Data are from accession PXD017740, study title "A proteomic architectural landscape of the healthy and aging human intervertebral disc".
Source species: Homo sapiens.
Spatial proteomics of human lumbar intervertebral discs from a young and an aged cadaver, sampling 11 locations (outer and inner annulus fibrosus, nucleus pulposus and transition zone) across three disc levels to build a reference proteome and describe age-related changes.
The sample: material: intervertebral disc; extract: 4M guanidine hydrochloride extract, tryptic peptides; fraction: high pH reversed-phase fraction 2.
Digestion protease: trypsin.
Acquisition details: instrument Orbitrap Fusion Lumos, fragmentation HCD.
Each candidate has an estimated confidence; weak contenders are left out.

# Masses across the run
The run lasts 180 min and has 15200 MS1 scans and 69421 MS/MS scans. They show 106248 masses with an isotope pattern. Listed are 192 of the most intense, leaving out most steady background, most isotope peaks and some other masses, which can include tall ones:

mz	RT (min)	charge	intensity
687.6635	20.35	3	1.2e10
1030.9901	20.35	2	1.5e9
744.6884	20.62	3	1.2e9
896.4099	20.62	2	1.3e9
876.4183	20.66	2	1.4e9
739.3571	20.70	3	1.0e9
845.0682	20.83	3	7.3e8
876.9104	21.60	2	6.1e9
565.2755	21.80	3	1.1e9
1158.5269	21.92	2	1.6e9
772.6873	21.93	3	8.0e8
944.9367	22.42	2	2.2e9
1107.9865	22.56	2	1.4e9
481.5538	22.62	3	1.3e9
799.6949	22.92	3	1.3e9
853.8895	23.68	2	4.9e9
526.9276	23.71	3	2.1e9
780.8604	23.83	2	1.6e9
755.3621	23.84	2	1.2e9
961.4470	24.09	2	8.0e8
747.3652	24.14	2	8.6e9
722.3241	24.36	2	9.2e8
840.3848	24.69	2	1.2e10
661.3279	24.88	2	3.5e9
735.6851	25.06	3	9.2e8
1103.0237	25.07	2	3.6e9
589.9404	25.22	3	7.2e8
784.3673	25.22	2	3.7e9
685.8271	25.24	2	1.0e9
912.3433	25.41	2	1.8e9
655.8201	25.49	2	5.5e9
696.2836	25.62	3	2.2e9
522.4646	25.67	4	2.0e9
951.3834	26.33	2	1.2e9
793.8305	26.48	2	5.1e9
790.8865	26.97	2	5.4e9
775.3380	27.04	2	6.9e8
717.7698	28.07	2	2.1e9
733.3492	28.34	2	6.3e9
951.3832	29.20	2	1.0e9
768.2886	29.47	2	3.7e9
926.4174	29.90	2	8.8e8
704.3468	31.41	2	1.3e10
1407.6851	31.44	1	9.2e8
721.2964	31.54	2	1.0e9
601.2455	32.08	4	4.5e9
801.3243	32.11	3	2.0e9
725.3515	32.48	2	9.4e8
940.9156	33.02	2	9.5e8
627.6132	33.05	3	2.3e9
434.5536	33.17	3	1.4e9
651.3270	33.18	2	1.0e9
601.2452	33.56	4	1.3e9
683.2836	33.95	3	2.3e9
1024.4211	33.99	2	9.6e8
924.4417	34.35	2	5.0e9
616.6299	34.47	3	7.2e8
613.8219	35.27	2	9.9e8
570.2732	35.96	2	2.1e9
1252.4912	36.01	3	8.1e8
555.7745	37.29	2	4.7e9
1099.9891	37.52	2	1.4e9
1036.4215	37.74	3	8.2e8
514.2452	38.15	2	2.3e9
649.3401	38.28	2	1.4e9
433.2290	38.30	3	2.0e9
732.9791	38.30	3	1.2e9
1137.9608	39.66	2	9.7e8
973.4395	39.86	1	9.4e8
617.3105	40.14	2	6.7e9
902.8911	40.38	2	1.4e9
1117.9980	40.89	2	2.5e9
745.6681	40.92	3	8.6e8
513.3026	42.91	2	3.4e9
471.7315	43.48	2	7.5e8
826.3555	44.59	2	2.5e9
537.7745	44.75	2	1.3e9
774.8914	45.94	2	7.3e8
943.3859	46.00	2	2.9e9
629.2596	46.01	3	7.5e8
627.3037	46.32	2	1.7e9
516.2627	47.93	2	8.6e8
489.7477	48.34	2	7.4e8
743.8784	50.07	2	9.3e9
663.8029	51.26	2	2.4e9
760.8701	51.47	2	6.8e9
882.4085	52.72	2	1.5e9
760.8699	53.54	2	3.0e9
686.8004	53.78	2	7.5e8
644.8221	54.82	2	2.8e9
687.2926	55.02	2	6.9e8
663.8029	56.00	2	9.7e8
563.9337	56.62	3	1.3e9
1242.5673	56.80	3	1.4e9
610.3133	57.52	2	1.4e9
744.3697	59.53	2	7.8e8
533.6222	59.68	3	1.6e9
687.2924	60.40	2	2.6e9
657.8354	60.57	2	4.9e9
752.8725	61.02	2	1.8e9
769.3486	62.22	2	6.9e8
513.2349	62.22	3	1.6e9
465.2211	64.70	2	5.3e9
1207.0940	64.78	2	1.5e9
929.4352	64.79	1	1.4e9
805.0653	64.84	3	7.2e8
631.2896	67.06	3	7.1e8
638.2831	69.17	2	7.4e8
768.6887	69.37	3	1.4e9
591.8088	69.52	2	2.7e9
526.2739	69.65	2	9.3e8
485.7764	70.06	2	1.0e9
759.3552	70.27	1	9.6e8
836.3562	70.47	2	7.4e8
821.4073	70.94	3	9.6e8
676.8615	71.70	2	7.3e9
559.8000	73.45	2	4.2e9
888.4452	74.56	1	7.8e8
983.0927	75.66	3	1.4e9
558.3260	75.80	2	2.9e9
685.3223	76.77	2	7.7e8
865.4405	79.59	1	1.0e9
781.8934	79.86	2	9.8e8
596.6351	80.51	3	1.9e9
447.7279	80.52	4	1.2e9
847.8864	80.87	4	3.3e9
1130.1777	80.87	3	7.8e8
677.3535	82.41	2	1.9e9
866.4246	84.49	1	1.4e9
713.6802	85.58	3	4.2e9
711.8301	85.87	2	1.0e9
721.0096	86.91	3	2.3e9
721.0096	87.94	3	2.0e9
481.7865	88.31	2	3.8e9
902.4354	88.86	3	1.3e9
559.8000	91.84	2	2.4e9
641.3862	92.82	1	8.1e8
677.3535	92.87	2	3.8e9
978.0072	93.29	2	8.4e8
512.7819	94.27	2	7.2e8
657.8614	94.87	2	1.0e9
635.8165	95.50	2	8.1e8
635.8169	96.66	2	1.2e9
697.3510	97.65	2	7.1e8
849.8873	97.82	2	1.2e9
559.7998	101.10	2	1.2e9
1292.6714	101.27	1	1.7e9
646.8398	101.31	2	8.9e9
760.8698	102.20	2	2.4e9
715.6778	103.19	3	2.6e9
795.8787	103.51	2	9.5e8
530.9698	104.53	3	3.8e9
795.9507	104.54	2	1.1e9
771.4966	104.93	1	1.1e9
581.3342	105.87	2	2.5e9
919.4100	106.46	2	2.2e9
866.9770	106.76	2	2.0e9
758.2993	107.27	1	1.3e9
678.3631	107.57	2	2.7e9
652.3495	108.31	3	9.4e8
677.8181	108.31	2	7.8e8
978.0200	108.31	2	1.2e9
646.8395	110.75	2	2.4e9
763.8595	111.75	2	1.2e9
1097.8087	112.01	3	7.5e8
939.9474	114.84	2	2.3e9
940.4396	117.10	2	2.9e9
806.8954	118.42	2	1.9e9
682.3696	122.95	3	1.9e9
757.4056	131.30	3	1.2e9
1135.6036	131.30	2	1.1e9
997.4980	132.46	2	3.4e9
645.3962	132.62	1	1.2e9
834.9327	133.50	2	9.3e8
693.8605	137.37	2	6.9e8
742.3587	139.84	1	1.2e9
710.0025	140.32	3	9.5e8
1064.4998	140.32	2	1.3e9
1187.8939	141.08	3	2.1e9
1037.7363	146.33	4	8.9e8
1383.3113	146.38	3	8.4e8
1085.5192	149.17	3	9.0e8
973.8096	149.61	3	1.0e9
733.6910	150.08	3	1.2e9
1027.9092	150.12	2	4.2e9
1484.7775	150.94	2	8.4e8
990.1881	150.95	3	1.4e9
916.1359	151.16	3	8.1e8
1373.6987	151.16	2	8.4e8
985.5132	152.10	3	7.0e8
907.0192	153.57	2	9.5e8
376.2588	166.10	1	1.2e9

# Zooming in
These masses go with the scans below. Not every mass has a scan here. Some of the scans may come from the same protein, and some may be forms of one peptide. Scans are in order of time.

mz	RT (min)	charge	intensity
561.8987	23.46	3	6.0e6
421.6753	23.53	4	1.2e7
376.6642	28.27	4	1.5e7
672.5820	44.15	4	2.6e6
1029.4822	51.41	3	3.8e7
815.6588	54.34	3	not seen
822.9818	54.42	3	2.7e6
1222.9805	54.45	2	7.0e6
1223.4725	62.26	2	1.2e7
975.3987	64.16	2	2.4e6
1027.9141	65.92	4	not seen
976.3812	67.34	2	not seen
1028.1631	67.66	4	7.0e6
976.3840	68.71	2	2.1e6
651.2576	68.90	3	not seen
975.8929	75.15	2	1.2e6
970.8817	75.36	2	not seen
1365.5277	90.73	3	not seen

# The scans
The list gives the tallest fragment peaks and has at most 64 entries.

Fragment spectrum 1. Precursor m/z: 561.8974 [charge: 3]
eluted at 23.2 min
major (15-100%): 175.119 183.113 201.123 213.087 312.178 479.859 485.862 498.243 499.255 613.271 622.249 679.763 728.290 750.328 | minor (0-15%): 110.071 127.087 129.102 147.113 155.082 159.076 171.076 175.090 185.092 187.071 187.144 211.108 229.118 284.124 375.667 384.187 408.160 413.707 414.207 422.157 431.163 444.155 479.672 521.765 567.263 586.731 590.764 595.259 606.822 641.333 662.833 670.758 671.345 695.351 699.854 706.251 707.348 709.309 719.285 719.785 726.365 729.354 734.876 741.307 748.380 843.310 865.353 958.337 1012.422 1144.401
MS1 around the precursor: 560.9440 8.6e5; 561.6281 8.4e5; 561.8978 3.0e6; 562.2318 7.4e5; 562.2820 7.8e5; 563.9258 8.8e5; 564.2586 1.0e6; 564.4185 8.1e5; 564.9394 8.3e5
Fragment ions: 110.071 is imm H | 159.076 is internal DA-CO | 175.119 is y1 | 185.092 is internal PD-CO | 187.071 is internal DA | 201.123 is a2 | 211.108 is b2-H2O | 213.087 is internal PD | 229.118 is b2 | 284.124 is internal PDA | 312.178 is y2 | 375.667 is y6 2+ | 444.155 is internal PDAC[+57.0215] | 485.862 is y12 3+ | 498.243 is y4 | 586.731 is y9 2+ | 595.259 is y5-H2O | 613.271 is y5 | 670.758 is y11-H2O 2+ | 679.763 is y11 2+ | 706.251 is internal PDAC[+57.0215]FN[+0.9840] | 719.285 is y12-H2O 2+ | 719.785 is y12-H2O 2+ iso1 | 728.290 is y12 2+ | 750.328 is y6 | 865.353 is y7 | 1012.422 is y8
Assignment: EVPDAC[+57.0215]FN[+0.9840]HN[+0.9840]GEHR
Match confidence: 99%
Protein: Thrombospondin-1 (THBS1, P07996)

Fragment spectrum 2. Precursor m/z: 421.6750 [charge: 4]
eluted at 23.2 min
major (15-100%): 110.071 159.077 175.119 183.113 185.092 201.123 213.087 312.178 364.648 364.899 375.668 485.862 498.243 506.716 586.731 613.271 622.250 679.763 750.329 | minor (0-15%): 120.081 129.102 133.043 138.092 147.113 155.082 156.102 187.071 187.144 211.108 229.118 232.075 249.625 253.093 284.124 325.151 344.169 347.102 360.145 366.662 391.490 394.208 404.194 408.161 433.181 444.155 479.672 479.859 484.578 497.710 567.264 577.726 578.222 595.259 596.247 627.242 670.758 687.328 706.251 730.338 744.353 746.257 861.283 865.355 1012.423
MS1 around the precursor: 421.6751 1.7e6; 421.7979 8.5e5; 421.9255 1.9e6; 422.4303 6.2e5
The same neutral mass as scan 1, at another charge and at about the same time. The peaks in common include scan 1's y5, y6, y6 2+, y7, y8, y9 2+, y11 2+ and y12 3+.
Fragment ions: 110.071 is imm H | 120.081 is imm F | 133.043 is imm C(cam) | 159.077 is internal DA-CO | 175.119 is y1 | 185.092 is internal PD-CO | 187.071 is internal DA | 201.123 is a2 | 211.108 is b2-H2O | 213.087 is internal PD | 229.118 is b2 | 232.075 is internal AC[+57.0215] | 249.625 is y4 2+ | 253.093 is internal N[+0.9840]H | 284.124 is internal PDA | 312.178 is y2 | 347.102 is internal DAC[+57.0215] | 364.648 is y12 4+ | 364.899 is y12 4+ iso1 | 366.662 is y6-H2O 2+ | 375.668 is y6 2+ | 391.490 is y9 3+ | 433.181 is y7 2+ | 444.155 is internal PDAC[+57.0215] | 485.862 is y12 3+ | 497.710 is y8-H2O 2+ | 498.243 is y4 | 506.716 is y8 2+ | 577.726 is y9-H2O 2+ | 578.222 is y9-NH3 2+ | 586.731 is y9 2+ | 595.259 is y5-H2O | 596.247 is y5-NH3 | 613.271 is y5 | 670.758 is y11-H2O 2+ | 679.763 is y11 2+ | 706.251 is internal PDAC[+57.0215]FN[+0.9840] | 750.329 is y6 | 865.355 is y7 | 1012.423 is y8
Assignment: EVPDAC[+57.0215]FN[+0.9840]HN[+0.9840]GEHR
Match confidence: 99%
Protein: Thrombospondin-1 (THBS1, P07996)

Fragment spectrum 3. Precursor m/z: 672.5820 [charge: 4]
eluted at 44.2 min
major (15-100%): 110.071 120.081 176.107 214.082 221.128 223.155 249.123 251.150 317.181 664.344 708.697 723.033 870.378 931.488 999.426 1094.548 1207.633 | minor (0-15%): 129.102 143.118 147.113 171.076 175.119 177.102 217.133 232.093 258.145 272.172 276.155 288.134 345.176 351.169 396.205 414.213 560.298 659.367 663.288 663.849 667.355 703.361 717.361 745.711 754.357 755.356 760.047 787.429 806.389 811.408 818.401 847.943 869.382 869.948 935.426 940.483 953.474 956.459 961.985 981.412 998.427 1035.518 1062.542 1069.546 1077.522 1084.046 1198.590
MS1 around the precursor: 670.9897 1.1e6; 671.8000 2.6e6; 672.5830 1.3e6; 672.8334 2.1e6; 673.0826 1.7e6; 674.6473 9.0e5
Fragment ions: no assignments
Assignment: no confident match

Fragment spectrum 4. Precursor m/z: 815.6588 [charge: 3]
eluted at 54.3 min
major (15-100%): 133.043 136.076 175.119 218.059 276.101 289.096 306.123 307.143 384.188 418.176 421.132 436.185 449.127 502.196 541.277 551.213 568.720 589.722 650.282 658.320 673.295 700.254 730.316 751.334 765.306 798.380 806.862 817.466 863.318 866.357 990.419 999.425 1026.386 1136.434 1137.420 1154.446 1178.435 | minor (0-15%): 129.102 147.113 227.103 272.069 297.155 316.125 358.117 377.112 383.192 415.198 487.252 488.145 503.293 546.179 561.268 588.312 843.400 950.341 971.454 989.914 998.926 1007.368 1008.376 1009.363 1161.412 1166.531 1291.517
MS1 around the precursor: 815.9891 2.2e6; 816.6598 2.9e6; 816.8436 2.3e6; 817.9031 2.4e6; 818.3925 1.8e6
Fragment ions: 129.102 is y1-H2O | 133.043 is a1 | 136.076 is imm Y | 147.113 is y1 | 218.059 is b2 | 289.096 is b3 | 307.143 is y2 | 316.125 is internal SGNG | 377.112 is internal C[+57.0215]TD | 415.198 is internal PPGY | 418.176 is y3-H2O | 421.132 is a4 | 436.185 is y3 | 449.127 is b4 | 546.179 is b5 | 551.213 is y4 | 568.720 is y9-H2O 2+ | 650.282 is y5 | 700.254 is b7 | 765.306 is y6 | 863.318 is b8 | 866.357 is y7 | 950.341 is b9 | 989.914 is y18-H2O 2+ | 990.419 is y18-H2O 2+ iso1 | 998.926 is y18 2+ | 999.425 is y18 2+ iso1 | 1007.368 is b10 | 1008.376 is y8-H2O | 1009.363 is y8-NH3 | 1026.386 is y8 | 1136.434 is y9-H2O | 1137.420 is y9-NH3 | 1154.446 is y9 | 1161.412 is b12-NH3 | 1178.435 is b12 | 1291.517 is b13
Assignment: C[+57.0215]GAC[+57.0215]PPGYSGNGIQC[+57.0215]TDVDEC[+57.0215]K
Match confidence: 99%
Protein: Thrombospondin-1 (THBS1, P07996)

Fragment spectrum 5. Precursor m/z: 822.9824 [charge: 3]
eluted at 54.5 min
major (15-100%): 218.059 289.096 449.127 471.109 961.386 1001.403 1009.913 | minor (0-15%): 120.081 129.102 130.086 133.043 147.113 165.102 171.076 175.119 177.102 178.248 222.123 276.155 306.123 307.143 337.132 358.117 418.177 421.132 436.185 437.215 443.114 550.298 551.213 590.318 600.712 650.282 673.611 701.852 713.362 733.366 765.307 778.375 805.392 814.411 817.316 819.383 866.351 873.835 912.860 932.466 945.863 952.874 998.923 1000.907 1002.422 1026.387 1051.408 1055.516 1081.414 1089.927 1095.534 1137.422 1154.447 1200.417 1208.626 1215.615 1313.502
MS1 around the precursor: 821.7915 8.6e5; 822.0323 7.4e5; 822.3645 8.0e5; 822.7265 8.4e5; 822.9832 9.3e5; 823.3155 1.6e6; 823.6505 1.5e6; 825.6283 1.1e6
Fragment ions: no assignments
Assignment: no confident match

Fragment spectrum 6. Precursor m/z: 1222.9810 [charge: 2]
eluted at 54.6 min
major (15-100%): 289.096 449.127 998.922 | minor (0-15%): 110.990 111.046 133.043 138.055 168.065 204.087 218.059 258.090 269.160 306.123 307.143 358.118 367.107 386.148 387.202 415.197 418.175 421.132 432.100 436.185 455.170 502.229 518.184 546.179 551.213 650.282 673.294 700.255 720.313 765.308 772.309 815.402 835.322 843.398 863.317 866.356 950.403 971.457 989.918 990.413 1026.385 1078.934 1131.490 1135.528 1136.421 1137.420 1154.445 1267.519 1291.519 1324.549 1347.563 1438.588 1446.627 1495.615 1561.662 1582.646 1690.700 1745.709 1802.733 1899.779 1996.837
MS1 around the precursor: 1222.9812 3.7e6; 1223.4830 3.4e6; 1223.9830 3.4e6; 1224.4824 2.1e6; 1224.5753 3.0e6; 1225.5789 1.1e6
The same neutral mass as scan 4, in a different charge state and at about the same time. Shared peaks include that scan's y3, y4, y5, y6, y7, y8, y9 and y18 2+.
Fragment ions: 133.043 is a1 | 218.059 is b2 | 258.090 is internal C[+57.0215]P | 289.096 is b3 | 307.143 is y2 | 386.148 is internal GAC[+57.0215]P | 415.197 is internal PPGY | 418.175 is y3-H2O | 421.132 is a4 | 436.185 is y3 | 449.127 is b4 | 502.229 is internal PPGYS | 518.184 is a5 | 546.179 is b5 | 551.213 is y4 | 650.282 is y5 | 700.255 is b7 | 765.308 is y6 | 835.322 is a8 | 863.317 is b8 | 866.356 is y7 | 950.403 is y17 2+ | 989.918 is y18-H2O 2+ | 990.413 is y18-NH3 2+ | 998.922 is y18 2+ | 1026.385 is y8 | 1078.934 is y19 2+ | 1137.420 is y9-NH3 | 1154.445 is y9 | 1267.519 is y10 | 1291.519 is b13 | 1324.549 is y11 | 1438.588 is y12 | 1495.615 is y13 | 1582.646 is y14 | 1745.709 is y15 | 1802.733 is y16 | 1899.779 is y17 | 1996.837 is y18
Assignment: C[+57.0215]GAC[+57.0215]PPGYSGNGIQC[+57.0215]TDVDEC[+57.0215]K
Match confidence: 99%
Protein: Thrombospondin-1 (THBS1, P07996)

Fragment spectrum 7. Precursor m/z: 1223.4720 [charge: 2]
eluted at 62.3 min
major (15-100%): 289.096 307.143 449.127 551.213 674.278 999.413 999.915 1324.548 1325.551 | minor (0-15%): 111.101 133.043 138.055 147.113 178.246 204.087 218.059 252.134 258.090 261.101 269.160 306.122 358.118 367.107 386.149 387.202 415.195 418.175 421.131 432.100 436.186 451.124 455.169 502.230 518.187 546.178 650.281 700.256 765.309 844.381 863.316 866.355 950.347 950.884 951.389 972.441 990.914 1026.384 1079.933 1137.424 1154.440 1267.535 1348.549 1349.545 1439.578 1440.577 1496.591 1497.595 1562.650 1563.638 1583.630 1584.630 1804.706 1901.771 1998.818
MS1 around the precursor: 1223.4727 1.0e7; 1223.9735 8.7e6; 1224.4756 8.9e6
Against scan 4, this peptide measures about 0.97 Da heavier. The peaks in common include that scan's y2, y3, y4, y5, y6, y7, y8 and y9. Moved by the same mass, divided by the ion's charge: scan 4's y18 2+ to 999.413.
Fragment ions: 133.043 is a1 | 147.113 is y1 | 218.059 is b2 | 252.134 is internal PPG | 258.090 is internal C[+57.0215]P | 261.101 is a3 | 289.096 is b3 | 307.143 is y2 | 386.149 is internal GAC[+57.0215]P | 415.195 is internal PPGY | 418.175 is y3-H2O | 421.131 is a4 | 436.186 is y3 | 449.127 is b4 | 502.230 is internal PPGYS | 518.187 is a5 | 546.178 is b5 | 551.213 is y4 | 650.281 is y5 | 700.256 is b7 | 765.309 is y6 | 863.316 is b8 | 866.355 is y7 | 950.347 is b9 | 950.884 is y17 2+ | 951.389 is y17 2+ iso1 | 999.413 is y18 2+ | 1026.384 is y8 | 1137.424 is y9-NH3 | 1154.440 is y9 | 1267.535 is y10 | 1324.548 is y11 | 1325.551 is y11 iso1 | 1439.578 is y12 | 1440.577 is y12 iso1 | 1496.591 is y13 | 1497.595 is y13 iso1 | 1583.630 is y14 | 1584.630 is y14 iso1
Assignment: C[+57.0215]GAC[+57.0215]PPGYSGN[+0.9840]GIQC[+57.0215]TDVDEC[+57.0215]K
Match confidence: 99%
Protein: Thrombospondin-1 (THBS1, P07996)

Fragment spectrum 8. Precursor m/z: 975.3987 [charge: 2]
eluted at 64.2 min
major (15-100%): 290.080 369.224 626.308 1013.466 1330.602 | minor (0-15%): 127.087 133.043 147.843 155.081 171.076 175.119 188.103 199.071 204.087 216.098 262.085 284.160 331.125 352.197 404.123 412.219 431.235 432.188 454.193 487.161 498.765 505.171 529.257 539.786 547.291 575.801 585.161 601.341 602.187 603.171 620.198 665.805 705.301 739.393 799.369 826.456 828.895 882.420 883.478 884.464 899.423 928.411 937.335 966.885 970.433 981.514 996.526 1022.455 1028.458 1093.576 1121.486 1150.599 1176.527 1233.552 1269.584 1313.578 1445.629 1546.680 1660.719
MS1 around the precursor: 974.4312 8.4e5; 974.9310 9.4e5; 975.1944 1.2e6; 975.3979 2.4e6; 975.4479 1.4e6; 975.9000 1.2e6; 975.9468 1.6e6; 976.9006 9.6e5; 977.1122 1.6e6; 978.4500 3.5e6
Fragment ions: 127.087 is internal PG-CO | 133.043 is a1 | 155.081 is internal PG | 175.119 is y1 | 188.103 is internal NT-CO | 216.098 is internal NT | 262.085 is a2 | 290.080 is b2 | 331.125 is internal NTD | 352.197 is y3-NH3 | 369.224 is y3 | 404.123 is b3 | 432.188 is internal PGYN | 487.161 is b4-H2O | 505.171 is b4 | 529.257 is y4 | 602.187 is b5-H2O | 603.171 is b5-NH3 | 620.198 is b5 | 626.308 is y5 | 665.805 is y11 2+ | 705.301 is internal PGYNC[+57.0215]L | 739.393 is y6 | 899.423 is y7 | 937.335 is b8 | 966.885 is p-NH3 2+ | 1013.466 is y8 | 1176.527 is y9 | 1233.552 is y10 | 1313.578 is y11-NH3 | 1330.602 is y11 | 1445.629 is y12 | 1546.680 is y13 | 1660.719 is y14
Assignment: C[+57.0215]ENTDPGYNC[+57.0215]LPC[+57.0215]PPR
Match confidence: 99%
Protein: Thrombospondin-1 (THBS1, P07996)

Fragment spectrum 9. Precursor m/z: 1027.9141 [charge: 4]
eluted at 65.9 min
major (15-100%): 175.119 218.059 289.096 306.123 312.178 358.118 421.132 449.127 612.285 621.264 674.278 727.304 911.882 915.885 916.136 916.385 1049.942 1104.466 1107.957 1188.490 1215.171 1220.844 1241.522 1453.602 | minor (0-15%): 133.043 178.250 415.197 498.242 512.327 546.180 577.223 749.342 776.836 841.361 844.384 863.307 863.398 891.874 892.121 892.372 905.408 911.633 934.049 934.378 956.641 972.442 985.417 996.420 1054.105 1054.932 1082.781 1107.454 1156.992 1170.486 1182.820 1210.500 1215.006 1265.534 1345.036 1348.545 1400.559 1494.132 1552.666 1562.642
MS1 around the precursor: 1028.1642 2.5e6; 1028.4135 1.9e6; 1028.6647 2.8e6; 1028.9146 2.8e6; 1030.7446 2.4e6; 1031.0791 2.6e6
Relative to scan 7, the neutral mass is about 1662.70 Da heavier. The peaks in common include scan 7's b2, b3, b4 and b5.
Fragment ions: 133.043 is a1 | 175.119 is y1 | 218.059 is b2 | 289.096 is b3 | 312.178 is y2 | 415.197 is internal PPGY | 421.132 is a4 | 449.127 is b4 | 498.242 is y4 | 546.180 is b5 | 577.223 is internal PGYSGN[+0.9840] | 612.285 is y5 | 621.264 is y10 2+ | 727.304 is y12 2+ | 749.342 is y6 | 776.836 is y13 2+ | 841.361 is y14 2+ | 905.408 is y15 2+ | 985.417 is y16 2+ | 996.420 is y25 3+ | 1049.942 is y17 2+ | 1082.781 is y28 3+ | 1107.454 is y18 2+ | 1107.957 is y18 2+ iso1 | 1156.992 is y19 2+ | 1170.486 is y9 | 1188.490 is y31 3+ | 1220.844 is y32 3+ | 1241.522 is y10 | 1345.036 is y22 2+ | 1400.559 is y23-NH3 2+ | 1453.602 is y12 | 1494.132 is y25 2+ | 1552.666 is y13
Assignment: C[+57.0215]GAC[+57.0215]PPGYSGN[+0.9840]GIQC[+57.0215]TDVDEC[+57.0215]KEVPDAC[+57.0215]FNHNGEHR
Match confidence: 85%
Protein: Thrombospondin-1 (THBS1, P07996)

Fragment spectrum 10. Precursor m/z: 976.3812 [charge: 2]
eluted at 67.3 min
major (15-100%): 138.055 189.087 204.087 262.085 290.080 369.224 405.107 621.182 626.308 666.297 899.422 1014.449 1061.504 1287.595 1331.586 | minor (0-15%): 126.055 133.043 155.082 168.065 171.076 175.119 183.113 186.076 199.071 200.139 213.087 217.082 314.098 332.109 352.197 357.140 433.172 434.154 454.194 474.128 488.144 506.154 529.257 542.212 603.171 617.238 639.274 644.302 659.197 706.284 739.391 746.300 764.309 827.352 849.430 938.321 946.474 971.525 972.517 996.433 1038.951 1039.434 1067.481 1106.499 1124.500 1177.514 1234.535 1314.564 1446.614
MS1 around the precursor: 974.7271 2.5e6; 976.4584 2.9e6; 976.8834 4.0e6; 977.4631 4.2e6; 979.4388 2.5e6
Compared with scan 8, this peptide measures about 1.97 Da heavier. Shared peaks include that scan's b2, y1, y3, y4, y5, y6 and y7.
Fragment ions: 133.043 is a1 | 155.082 is internal PG | 175.119 is y1 | 189.087 is internal N[+0.9840]T-CO | 199.071 is internal N[+0.9840]T-H2O | 213.087 is internal DP | 217.082 is internal N[+0.9840]T | 262.085 is a2 | 290.080 is b2 | 314.098 is internal N[+0.9840]TD-H2O | 332.109 is internal N[+0.9840]TD | 352.197 is y3-NH3 | 369.224 is y3 | 405.107 is b3 | 433.172 is internal DPGY | 488.144 is b4-H2O | 506.154 is b4 | 529.257 is y4 | 603.171 is b5-H2O | 621.182 is b5 | 626.308 is y5 | 666.297 is y11 2+ | 706.284 is internal PGYN[+0.9840]C[+57.0215]L | 739.391 is y6 | 899.422 is y7 | 938.321 is b8 | 1014.449 is y8 | 1177.514 is y9 | 1234.535 is y10 | 1314.564 is y11-NH3 | 1331.586 is y11 | 1446.614 is y12
Assignment: C[+57.0215]EN[+0.9840]TDPGYN[+0.9840]C[+57.0215]LPC[+57.0215]PPR
Match confidence: 99%
Protein: Thrombospondin-1 (THBS1, P07996)

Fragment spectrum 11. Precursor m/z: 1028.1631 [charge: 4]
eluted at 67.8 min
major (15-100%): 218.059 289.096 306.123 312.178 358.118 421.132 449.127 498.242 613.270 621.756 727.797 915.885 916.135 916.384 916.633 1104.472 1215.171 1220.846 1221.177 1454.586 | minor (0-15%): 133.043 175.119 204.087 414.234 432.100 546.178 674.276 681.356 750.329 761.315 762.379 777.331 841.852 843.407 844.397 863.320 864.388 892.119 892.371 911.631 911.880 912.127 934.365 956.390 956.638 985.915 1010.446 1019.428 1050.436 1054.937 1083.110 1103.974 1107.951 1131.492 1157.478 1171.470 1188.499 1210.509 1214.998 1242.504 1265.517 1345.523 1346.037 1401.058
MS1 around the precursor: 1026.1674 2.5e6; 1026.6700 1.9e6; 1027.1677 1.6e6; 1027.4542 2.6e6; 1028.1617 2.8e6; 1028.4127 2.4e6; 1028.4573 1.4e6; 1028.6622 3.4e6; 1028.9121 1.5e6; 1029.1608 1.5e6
Fragment ions: 133.043 is a1 | 175.119 is y1 | 218.059 is b2 | 289.096 is b3 | 312.178 is y2 | 421.132 is a4 | 449.127 is b4 | 498.242 is y4 | 546.178 is b5 | 613.270 is y5 | 621.756 is y10 2+ | 727.797 is y12 2+ | 750.329 is y6 | 777.331 is y13 2+ | 841.852 is y14 2+ | 863.320 is b8 | 985.915 is y16 2+ | 1050.436 is y17 2+ | 1107.951 is y18 2+ | 1157.478 is y19 2+ | 1171.470 is y9 | 1188.499 is y31 3+ | 1214.998 is y20 2+ | 1220.846 is y32 3+ | 1221.177 is y32 3+ iso1 | 1242.504 is y10 | 1265.517 is y21 2+ | 1401.058 is y23-NH3 2+ | 1454.586 is y12
Assignment: C[+57.0215]GAC[+57.0215]PPGYSGNGIQC[+57.0215]TDVDEC[+57.0215]KEVPDAC[+57.0215]FNHN[+0.9840]GEHR as its M+1 isotope
Match confidence: 80%
Close rivals: C[+57.0215]GAC[+57.0215]PPGYSGN[+0.9840]GIQC[+57.0215]TDVDEC[+57.0215]KEVPDAC[+57.0215]FNHN[+0.9840]GEHR, probability 10%
A deamidated peptide is hard to tell from a heavier isotope of the unmodified one.
Protein: Thrombospondin-1 (THBS1, P07996)

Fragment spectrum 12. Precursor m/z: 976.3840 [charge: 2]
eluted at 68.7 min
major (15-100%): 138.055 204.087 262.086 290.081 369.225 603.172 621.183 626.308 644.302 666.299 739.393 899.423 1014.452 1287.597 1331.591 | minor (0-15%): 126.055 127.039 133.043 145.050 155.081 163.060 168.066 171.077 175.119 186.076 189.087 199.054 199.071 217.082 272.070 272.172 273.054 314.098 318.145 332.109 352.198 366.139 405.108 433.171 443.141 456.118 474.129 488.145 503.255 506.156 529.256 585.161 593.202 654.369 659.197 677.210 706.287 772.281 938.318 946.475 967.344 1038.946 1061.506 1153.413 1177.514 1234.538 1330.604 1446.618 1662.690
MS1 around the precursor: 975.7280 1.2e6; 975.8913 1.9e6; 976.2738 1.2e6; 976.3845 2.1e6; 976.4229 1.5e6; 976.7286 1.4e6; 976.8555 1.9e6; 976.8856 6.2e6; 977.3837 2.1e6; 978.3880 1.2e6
The same precursor as scan 10. Shared peaks include scan 10's y6, y7, y8, y9, y10, y11, y11 2+ and y12.
Fragment ions: 133.043 is a1 | 155.081 is internal PG | 175.119 is y1 | 189.087 is internal N[+0.9840]T-CO | 199.071 is internal N[+0.9840]T-H2O | 217.082 is internal N[+0.9840]T | 262.086 is a2 | 272.070 is b2-H2O | 272.172 is y2 | 290.081 is b2 | 314.098 is internal N[+0.9840]TD-H2O | 318.145 is internal PGY | 332.109 is internal N[+0.9840]TD | 352.198 is y3-NH3 | 369.225 is y3 | 405.108 is b3 | 433.171 is internal DPGY | 488.145 is b4-H2O | 506.156 is b4 | 529.256 is y4 | 593.202 is internal PGYN[+0.9840]C[+57.0215] | 603.172 is b5-H2O | 621.183 is b5 | 626.308 is y5 | 666.299 is y11 2+ | 706.287 is internal PGYN[+0.9840]C[+57.0215]L | 739.393 is y6 | 899.423 is y7 | 938.318 is b8 | 1014.452 is y8 | 1177.514 is y9 | 1234.538 is y10 | 1331.591 is y11 | 1446.618 is y12 | 1662.690 is y14
Assignment: C[+57.0215]EN[+0.9840]TDPGYN[+0.9840]C[+57.0215]LPC[+57.0215]PPR
Match confidence: 99%
Protein: Thrombospondin-1 (THBS1, P07996)

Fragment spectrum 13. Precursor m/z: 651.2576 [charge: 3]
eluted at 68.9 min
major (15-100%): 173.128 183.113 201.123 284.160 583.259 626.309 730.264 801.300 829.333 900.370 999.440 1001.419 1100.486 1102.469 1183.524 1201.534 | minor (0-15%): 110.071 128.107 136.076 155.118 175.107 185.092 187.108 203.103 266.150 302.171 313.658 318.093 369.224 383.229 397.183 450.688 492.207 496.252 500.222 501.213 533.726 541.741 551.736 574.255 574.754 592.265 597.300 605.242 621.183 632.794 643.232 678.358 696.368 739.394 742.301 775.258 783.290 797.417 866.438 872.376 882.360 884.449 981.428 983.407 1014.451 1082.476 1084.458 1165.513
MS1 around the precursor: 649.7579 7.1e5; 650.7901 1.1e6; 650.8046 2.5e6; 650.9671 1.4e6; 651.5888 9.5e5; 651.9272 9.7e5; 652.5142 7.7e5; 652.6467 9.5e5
The same neutral mass as scan 12, at another charge and at about the same time. Shared peaks include that scan's b5, y3, y5, y6 and y8.
Fragment ions: 136.076 is imm Y | 313.658 is y5 2+ | 369.224 is y3 | 621.183 is b5 | 626.309 is y5 | 739.394 is y6 | 775.258 is b7 | 1014.451 is y8
Assignment: C[+57.0215]EN[+0.9840]TDPGYN[+0.9840]C[+57.0215]LPC[+57.0215]PPR
Match confidence: 70%
Protein: Thrombospondin-1 (THBS1, P07996), if the peptide is right

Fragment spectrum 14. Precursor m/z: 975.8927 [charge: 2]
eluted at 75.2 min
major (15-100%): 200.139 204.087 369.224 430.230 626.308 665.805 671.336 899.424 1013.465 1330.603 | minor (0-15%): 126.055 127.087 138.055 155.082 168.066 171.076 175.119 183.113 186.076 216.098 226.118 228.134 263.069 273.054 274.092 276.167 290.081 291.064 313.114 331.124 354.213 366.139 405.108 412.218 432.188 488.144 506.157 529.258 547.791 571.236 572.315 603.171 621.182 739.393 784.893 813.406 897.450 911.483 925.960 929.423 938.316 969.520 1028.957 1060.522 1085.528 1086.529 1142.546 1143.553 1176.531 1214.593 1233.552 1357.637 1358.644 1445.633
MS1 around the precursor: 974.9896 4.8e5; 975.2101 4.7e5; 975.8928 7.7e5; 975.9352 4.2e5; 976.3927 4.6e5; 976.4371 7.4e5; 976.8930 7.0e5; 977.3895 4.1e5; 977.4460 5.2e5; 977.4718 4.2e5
Against scan 10, this peptide measures about 0.98 Da lighter. Shared peaks include that scan's b5, b8, y1, y3, y4, y5, y6 and y7. Shifted by that mass, divided by the ion's charge: that scan's y8 to 1013.465, y9 to 1176.531, y10 to 1233.552, y11 to 1330.603, y11 2+ to 665.805.
Fragment ions: 127.087 is internal PG-CO | 155.082 is internal PG | 175.119 is y1 | 290.081 is b2 | 369.224 is y3 | 405.108 is b3 | 432.188 is internal PGYN | 488.144 is b4-H2O | 506.157 is b4 | 529.258 is y4 | 603.171 is b5-H2O | 621.182 is b5 | 626.308 is y5 | 665.805 is y11 2+ | 739.393 is y6 | 899.424 is y7 | 938.316 is b8 | 1013.465 is y8 | 1176.531 is y9 | 1233.552 is y10 | 1330.603 is y11 | 1445.633 is y12
Assignment: C[+57.0215]EN[+0.9840]TDPGYNC[+57.0215]LPC[+57.0215]PPR
Match confidence: 95%
Protein: Thrombospondin-1 (THBS1, P07996)

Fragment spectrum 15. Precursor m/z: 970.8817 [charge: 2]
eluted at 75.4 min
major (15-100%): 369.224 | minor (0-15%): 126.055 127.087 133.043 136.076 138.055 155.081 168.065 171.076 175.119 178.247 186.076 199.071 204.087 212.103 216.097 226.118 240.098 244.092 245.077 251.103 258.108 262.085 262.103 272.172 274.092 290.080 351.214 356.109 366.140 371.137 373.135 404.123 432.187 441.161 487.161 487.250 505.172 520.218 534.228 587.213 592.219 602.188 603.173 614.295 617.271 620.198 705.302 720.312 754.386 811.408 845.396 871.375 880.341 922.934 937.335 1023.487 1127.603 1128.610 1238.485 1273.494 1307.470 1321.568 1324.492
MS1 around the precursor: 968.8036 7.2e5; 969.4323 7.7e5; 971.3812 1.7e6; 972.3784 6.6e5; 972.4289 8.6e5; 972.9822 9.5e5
Against scan 8, the neutral mass is about 9.03 Da lighter. Recurring here: that scan's b2, b3, b4, b5, b8, y1 and y3. Moved by the same mass: that scan's y4 to 520.218, y5 to 617.271, y11 to 1321.568.
Fragment ions: 127.087 is internal PG-CO | 133.043 is a1 | 136.076 is imm Y | 155.081 is internal PG | 175.119 is y1 | 216.097 is internal NT | 244.092 is internal EN | 262.085 is a2 | 272.172 is y2 | 290.080 is b2 | 351.214 is y3-H2O | 369.224 is y3 | 404.123 is b3 | 432.187 is internal PGYN | 487.161 is b4-H2O | 505.172 is b4 | 520.218 is y4 | 592.219 is internal PGYNC[+57.0215] | 602.188 is b5-H2O | 603.173 is b5-NH3 | 617.271 is y5 | 620.198 is b5 | 705.302 is internal PGYNC[+57.0215]L | 937.335 is b8 | 1307.470 is b11-NH3 | 1321.568 is y11 | 1324.492 is b11
Assignment: C[+57.0215]ENTDPGYNC[+57.0215]LPC[+47.9847]PPR
Match confidence: 90%
Protein: Thrombospondin-1 (THBS1, P07996)

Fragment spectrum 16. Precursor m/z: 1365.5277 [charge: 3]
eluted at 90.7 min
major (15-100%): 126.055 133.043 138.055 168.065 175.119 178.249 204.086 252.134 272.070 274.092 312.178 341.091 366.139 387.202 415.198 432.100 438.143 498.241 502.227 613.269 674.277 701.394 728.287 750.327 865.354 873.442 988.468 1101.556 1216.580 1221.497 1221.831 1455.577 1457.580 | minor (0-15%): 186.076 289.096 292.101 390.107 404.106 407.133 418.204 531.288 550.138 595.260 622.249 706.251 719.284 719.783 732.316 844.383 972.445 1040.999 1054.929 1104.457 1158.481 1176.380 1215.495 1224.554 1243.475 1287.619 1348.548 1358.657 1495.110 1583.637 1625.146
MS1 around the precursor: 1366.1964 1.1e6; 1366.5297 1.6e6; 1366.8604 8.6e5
Fragment ions: 133.043 is a1 | 175.119 is y1 | 390.107 is b3 | 418.204 is y3 | 531.288 is y4 | 550.138 is b4 | 701.394 is y6 | 873.442 is y8 | 988.468 is y9 | 1101.556 is y10 | 1176.380 is b9 | 1216.580 is y11 | 1287.619 is y12 | 1358.657 is y13
Assignment: C[+57.0215]DNC[+57.0215]PYN[+0.9840]HNPDQADTDNNGEGDAC[+57.0215]AADIDGDGILNER as its M+1 isotope
Match confidence: 80%
Protein: Thrombospondin-1 (THBS1, P07996), if the peptide is right

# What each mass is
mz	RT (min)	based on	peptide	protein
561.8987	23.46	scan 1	EVPDAC[+57.0215]FN[+0.9840]HN[+0.9840]GEHR	THBS1
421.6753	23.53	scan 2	EVPDAC[+57.0215]FN[+0.9840]HN[+0.9840]GEHR	THBS1
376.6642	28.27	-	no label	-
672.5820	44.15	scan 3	no label	-
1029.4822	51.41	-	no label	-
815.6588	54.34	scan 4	C[+57.0215]GAC[+57.0215]PPGYSGNGIQC[+57.0215]TDVDEC[+57.0215]K	THBS1
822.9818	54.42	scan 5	no label	-
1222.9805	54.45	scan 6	C[+57.0215]GAC[+57.0215]PPGYSGNGIQC[+57.0215]TDVDEC[+57.0215]K	THBS1
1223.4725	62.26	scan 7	C[+57.0215]GAC[+57.0215]PPGYSGN[+0.9840]GIQC[+57.0215]TDVDEC[+57.0215]K	THBS1
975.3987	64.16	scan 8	C[+57.0215]ENTDPGYNC[+57.0215]LPC[+57.0215]PPR	THBS1
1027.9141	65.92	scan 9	C[+57.0215]GAC[+57.0215]PPGYSGN[+0.9840]GIQC[+57.0215]TDVDEC[+57.0215]KEVPDAC[+57.0215]FNHNGEHR	THBS1
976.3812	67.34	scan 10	C[+57.0215]EN[+0.9840]TDPGYN[+0.9840]C[+57.0215]LPC[+57.0215]PPR	THBS1
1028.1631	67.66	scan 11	C[+57.0215]GAC[+57.0215]PPGYSGNGIQC[+57.0215]TDVDEC[+57.0215]KEVPDAC[+57.0215]FNHN[+0.9840]GEHR as its M+1 isotope (uncertain)	THBS1
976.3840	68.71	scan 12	C[+57.0215]EN[+0.9840]TDPGYN[+0.9840]C[+57.0215]LPC[+57.0215]PPR	THBS1
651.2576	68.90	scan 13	C[+57.0215]EN[+0.9840]TDPGYN[+0.9840]C[+57.0215]LPC[+57.0215]PPR (uncertain)	THBS1, if the peptide is right
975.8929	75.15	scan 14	C[+57.0215]EN[+0.9840]TDPGYNC[+57.0215]LPC[+57.0215]PPR	THBS1
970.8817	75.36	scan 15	C[+57.0215]ENTDPGYNC[+57.0215]LPC[+47.9847]PPR	THBS1
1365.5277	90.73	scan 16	C[+57.0215]DNC[+57.0215]PYN[+0.9840]HNPDQADTDNNGEGDAC[+57.0215]AADIDGDGILNER as its M+1 isotope (uncertain)	THBS1, if the peptide is right

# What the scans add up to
- Scans 1, 2, 4, 6, 7, 8, 9, 10, 11, 12, 14 and 15: 4 peptides of Thrombospondin-1 (THBS1, P07996). These scans cover residues 572-623 of its 1170 residues. Scans 13 and 16 may belong here too.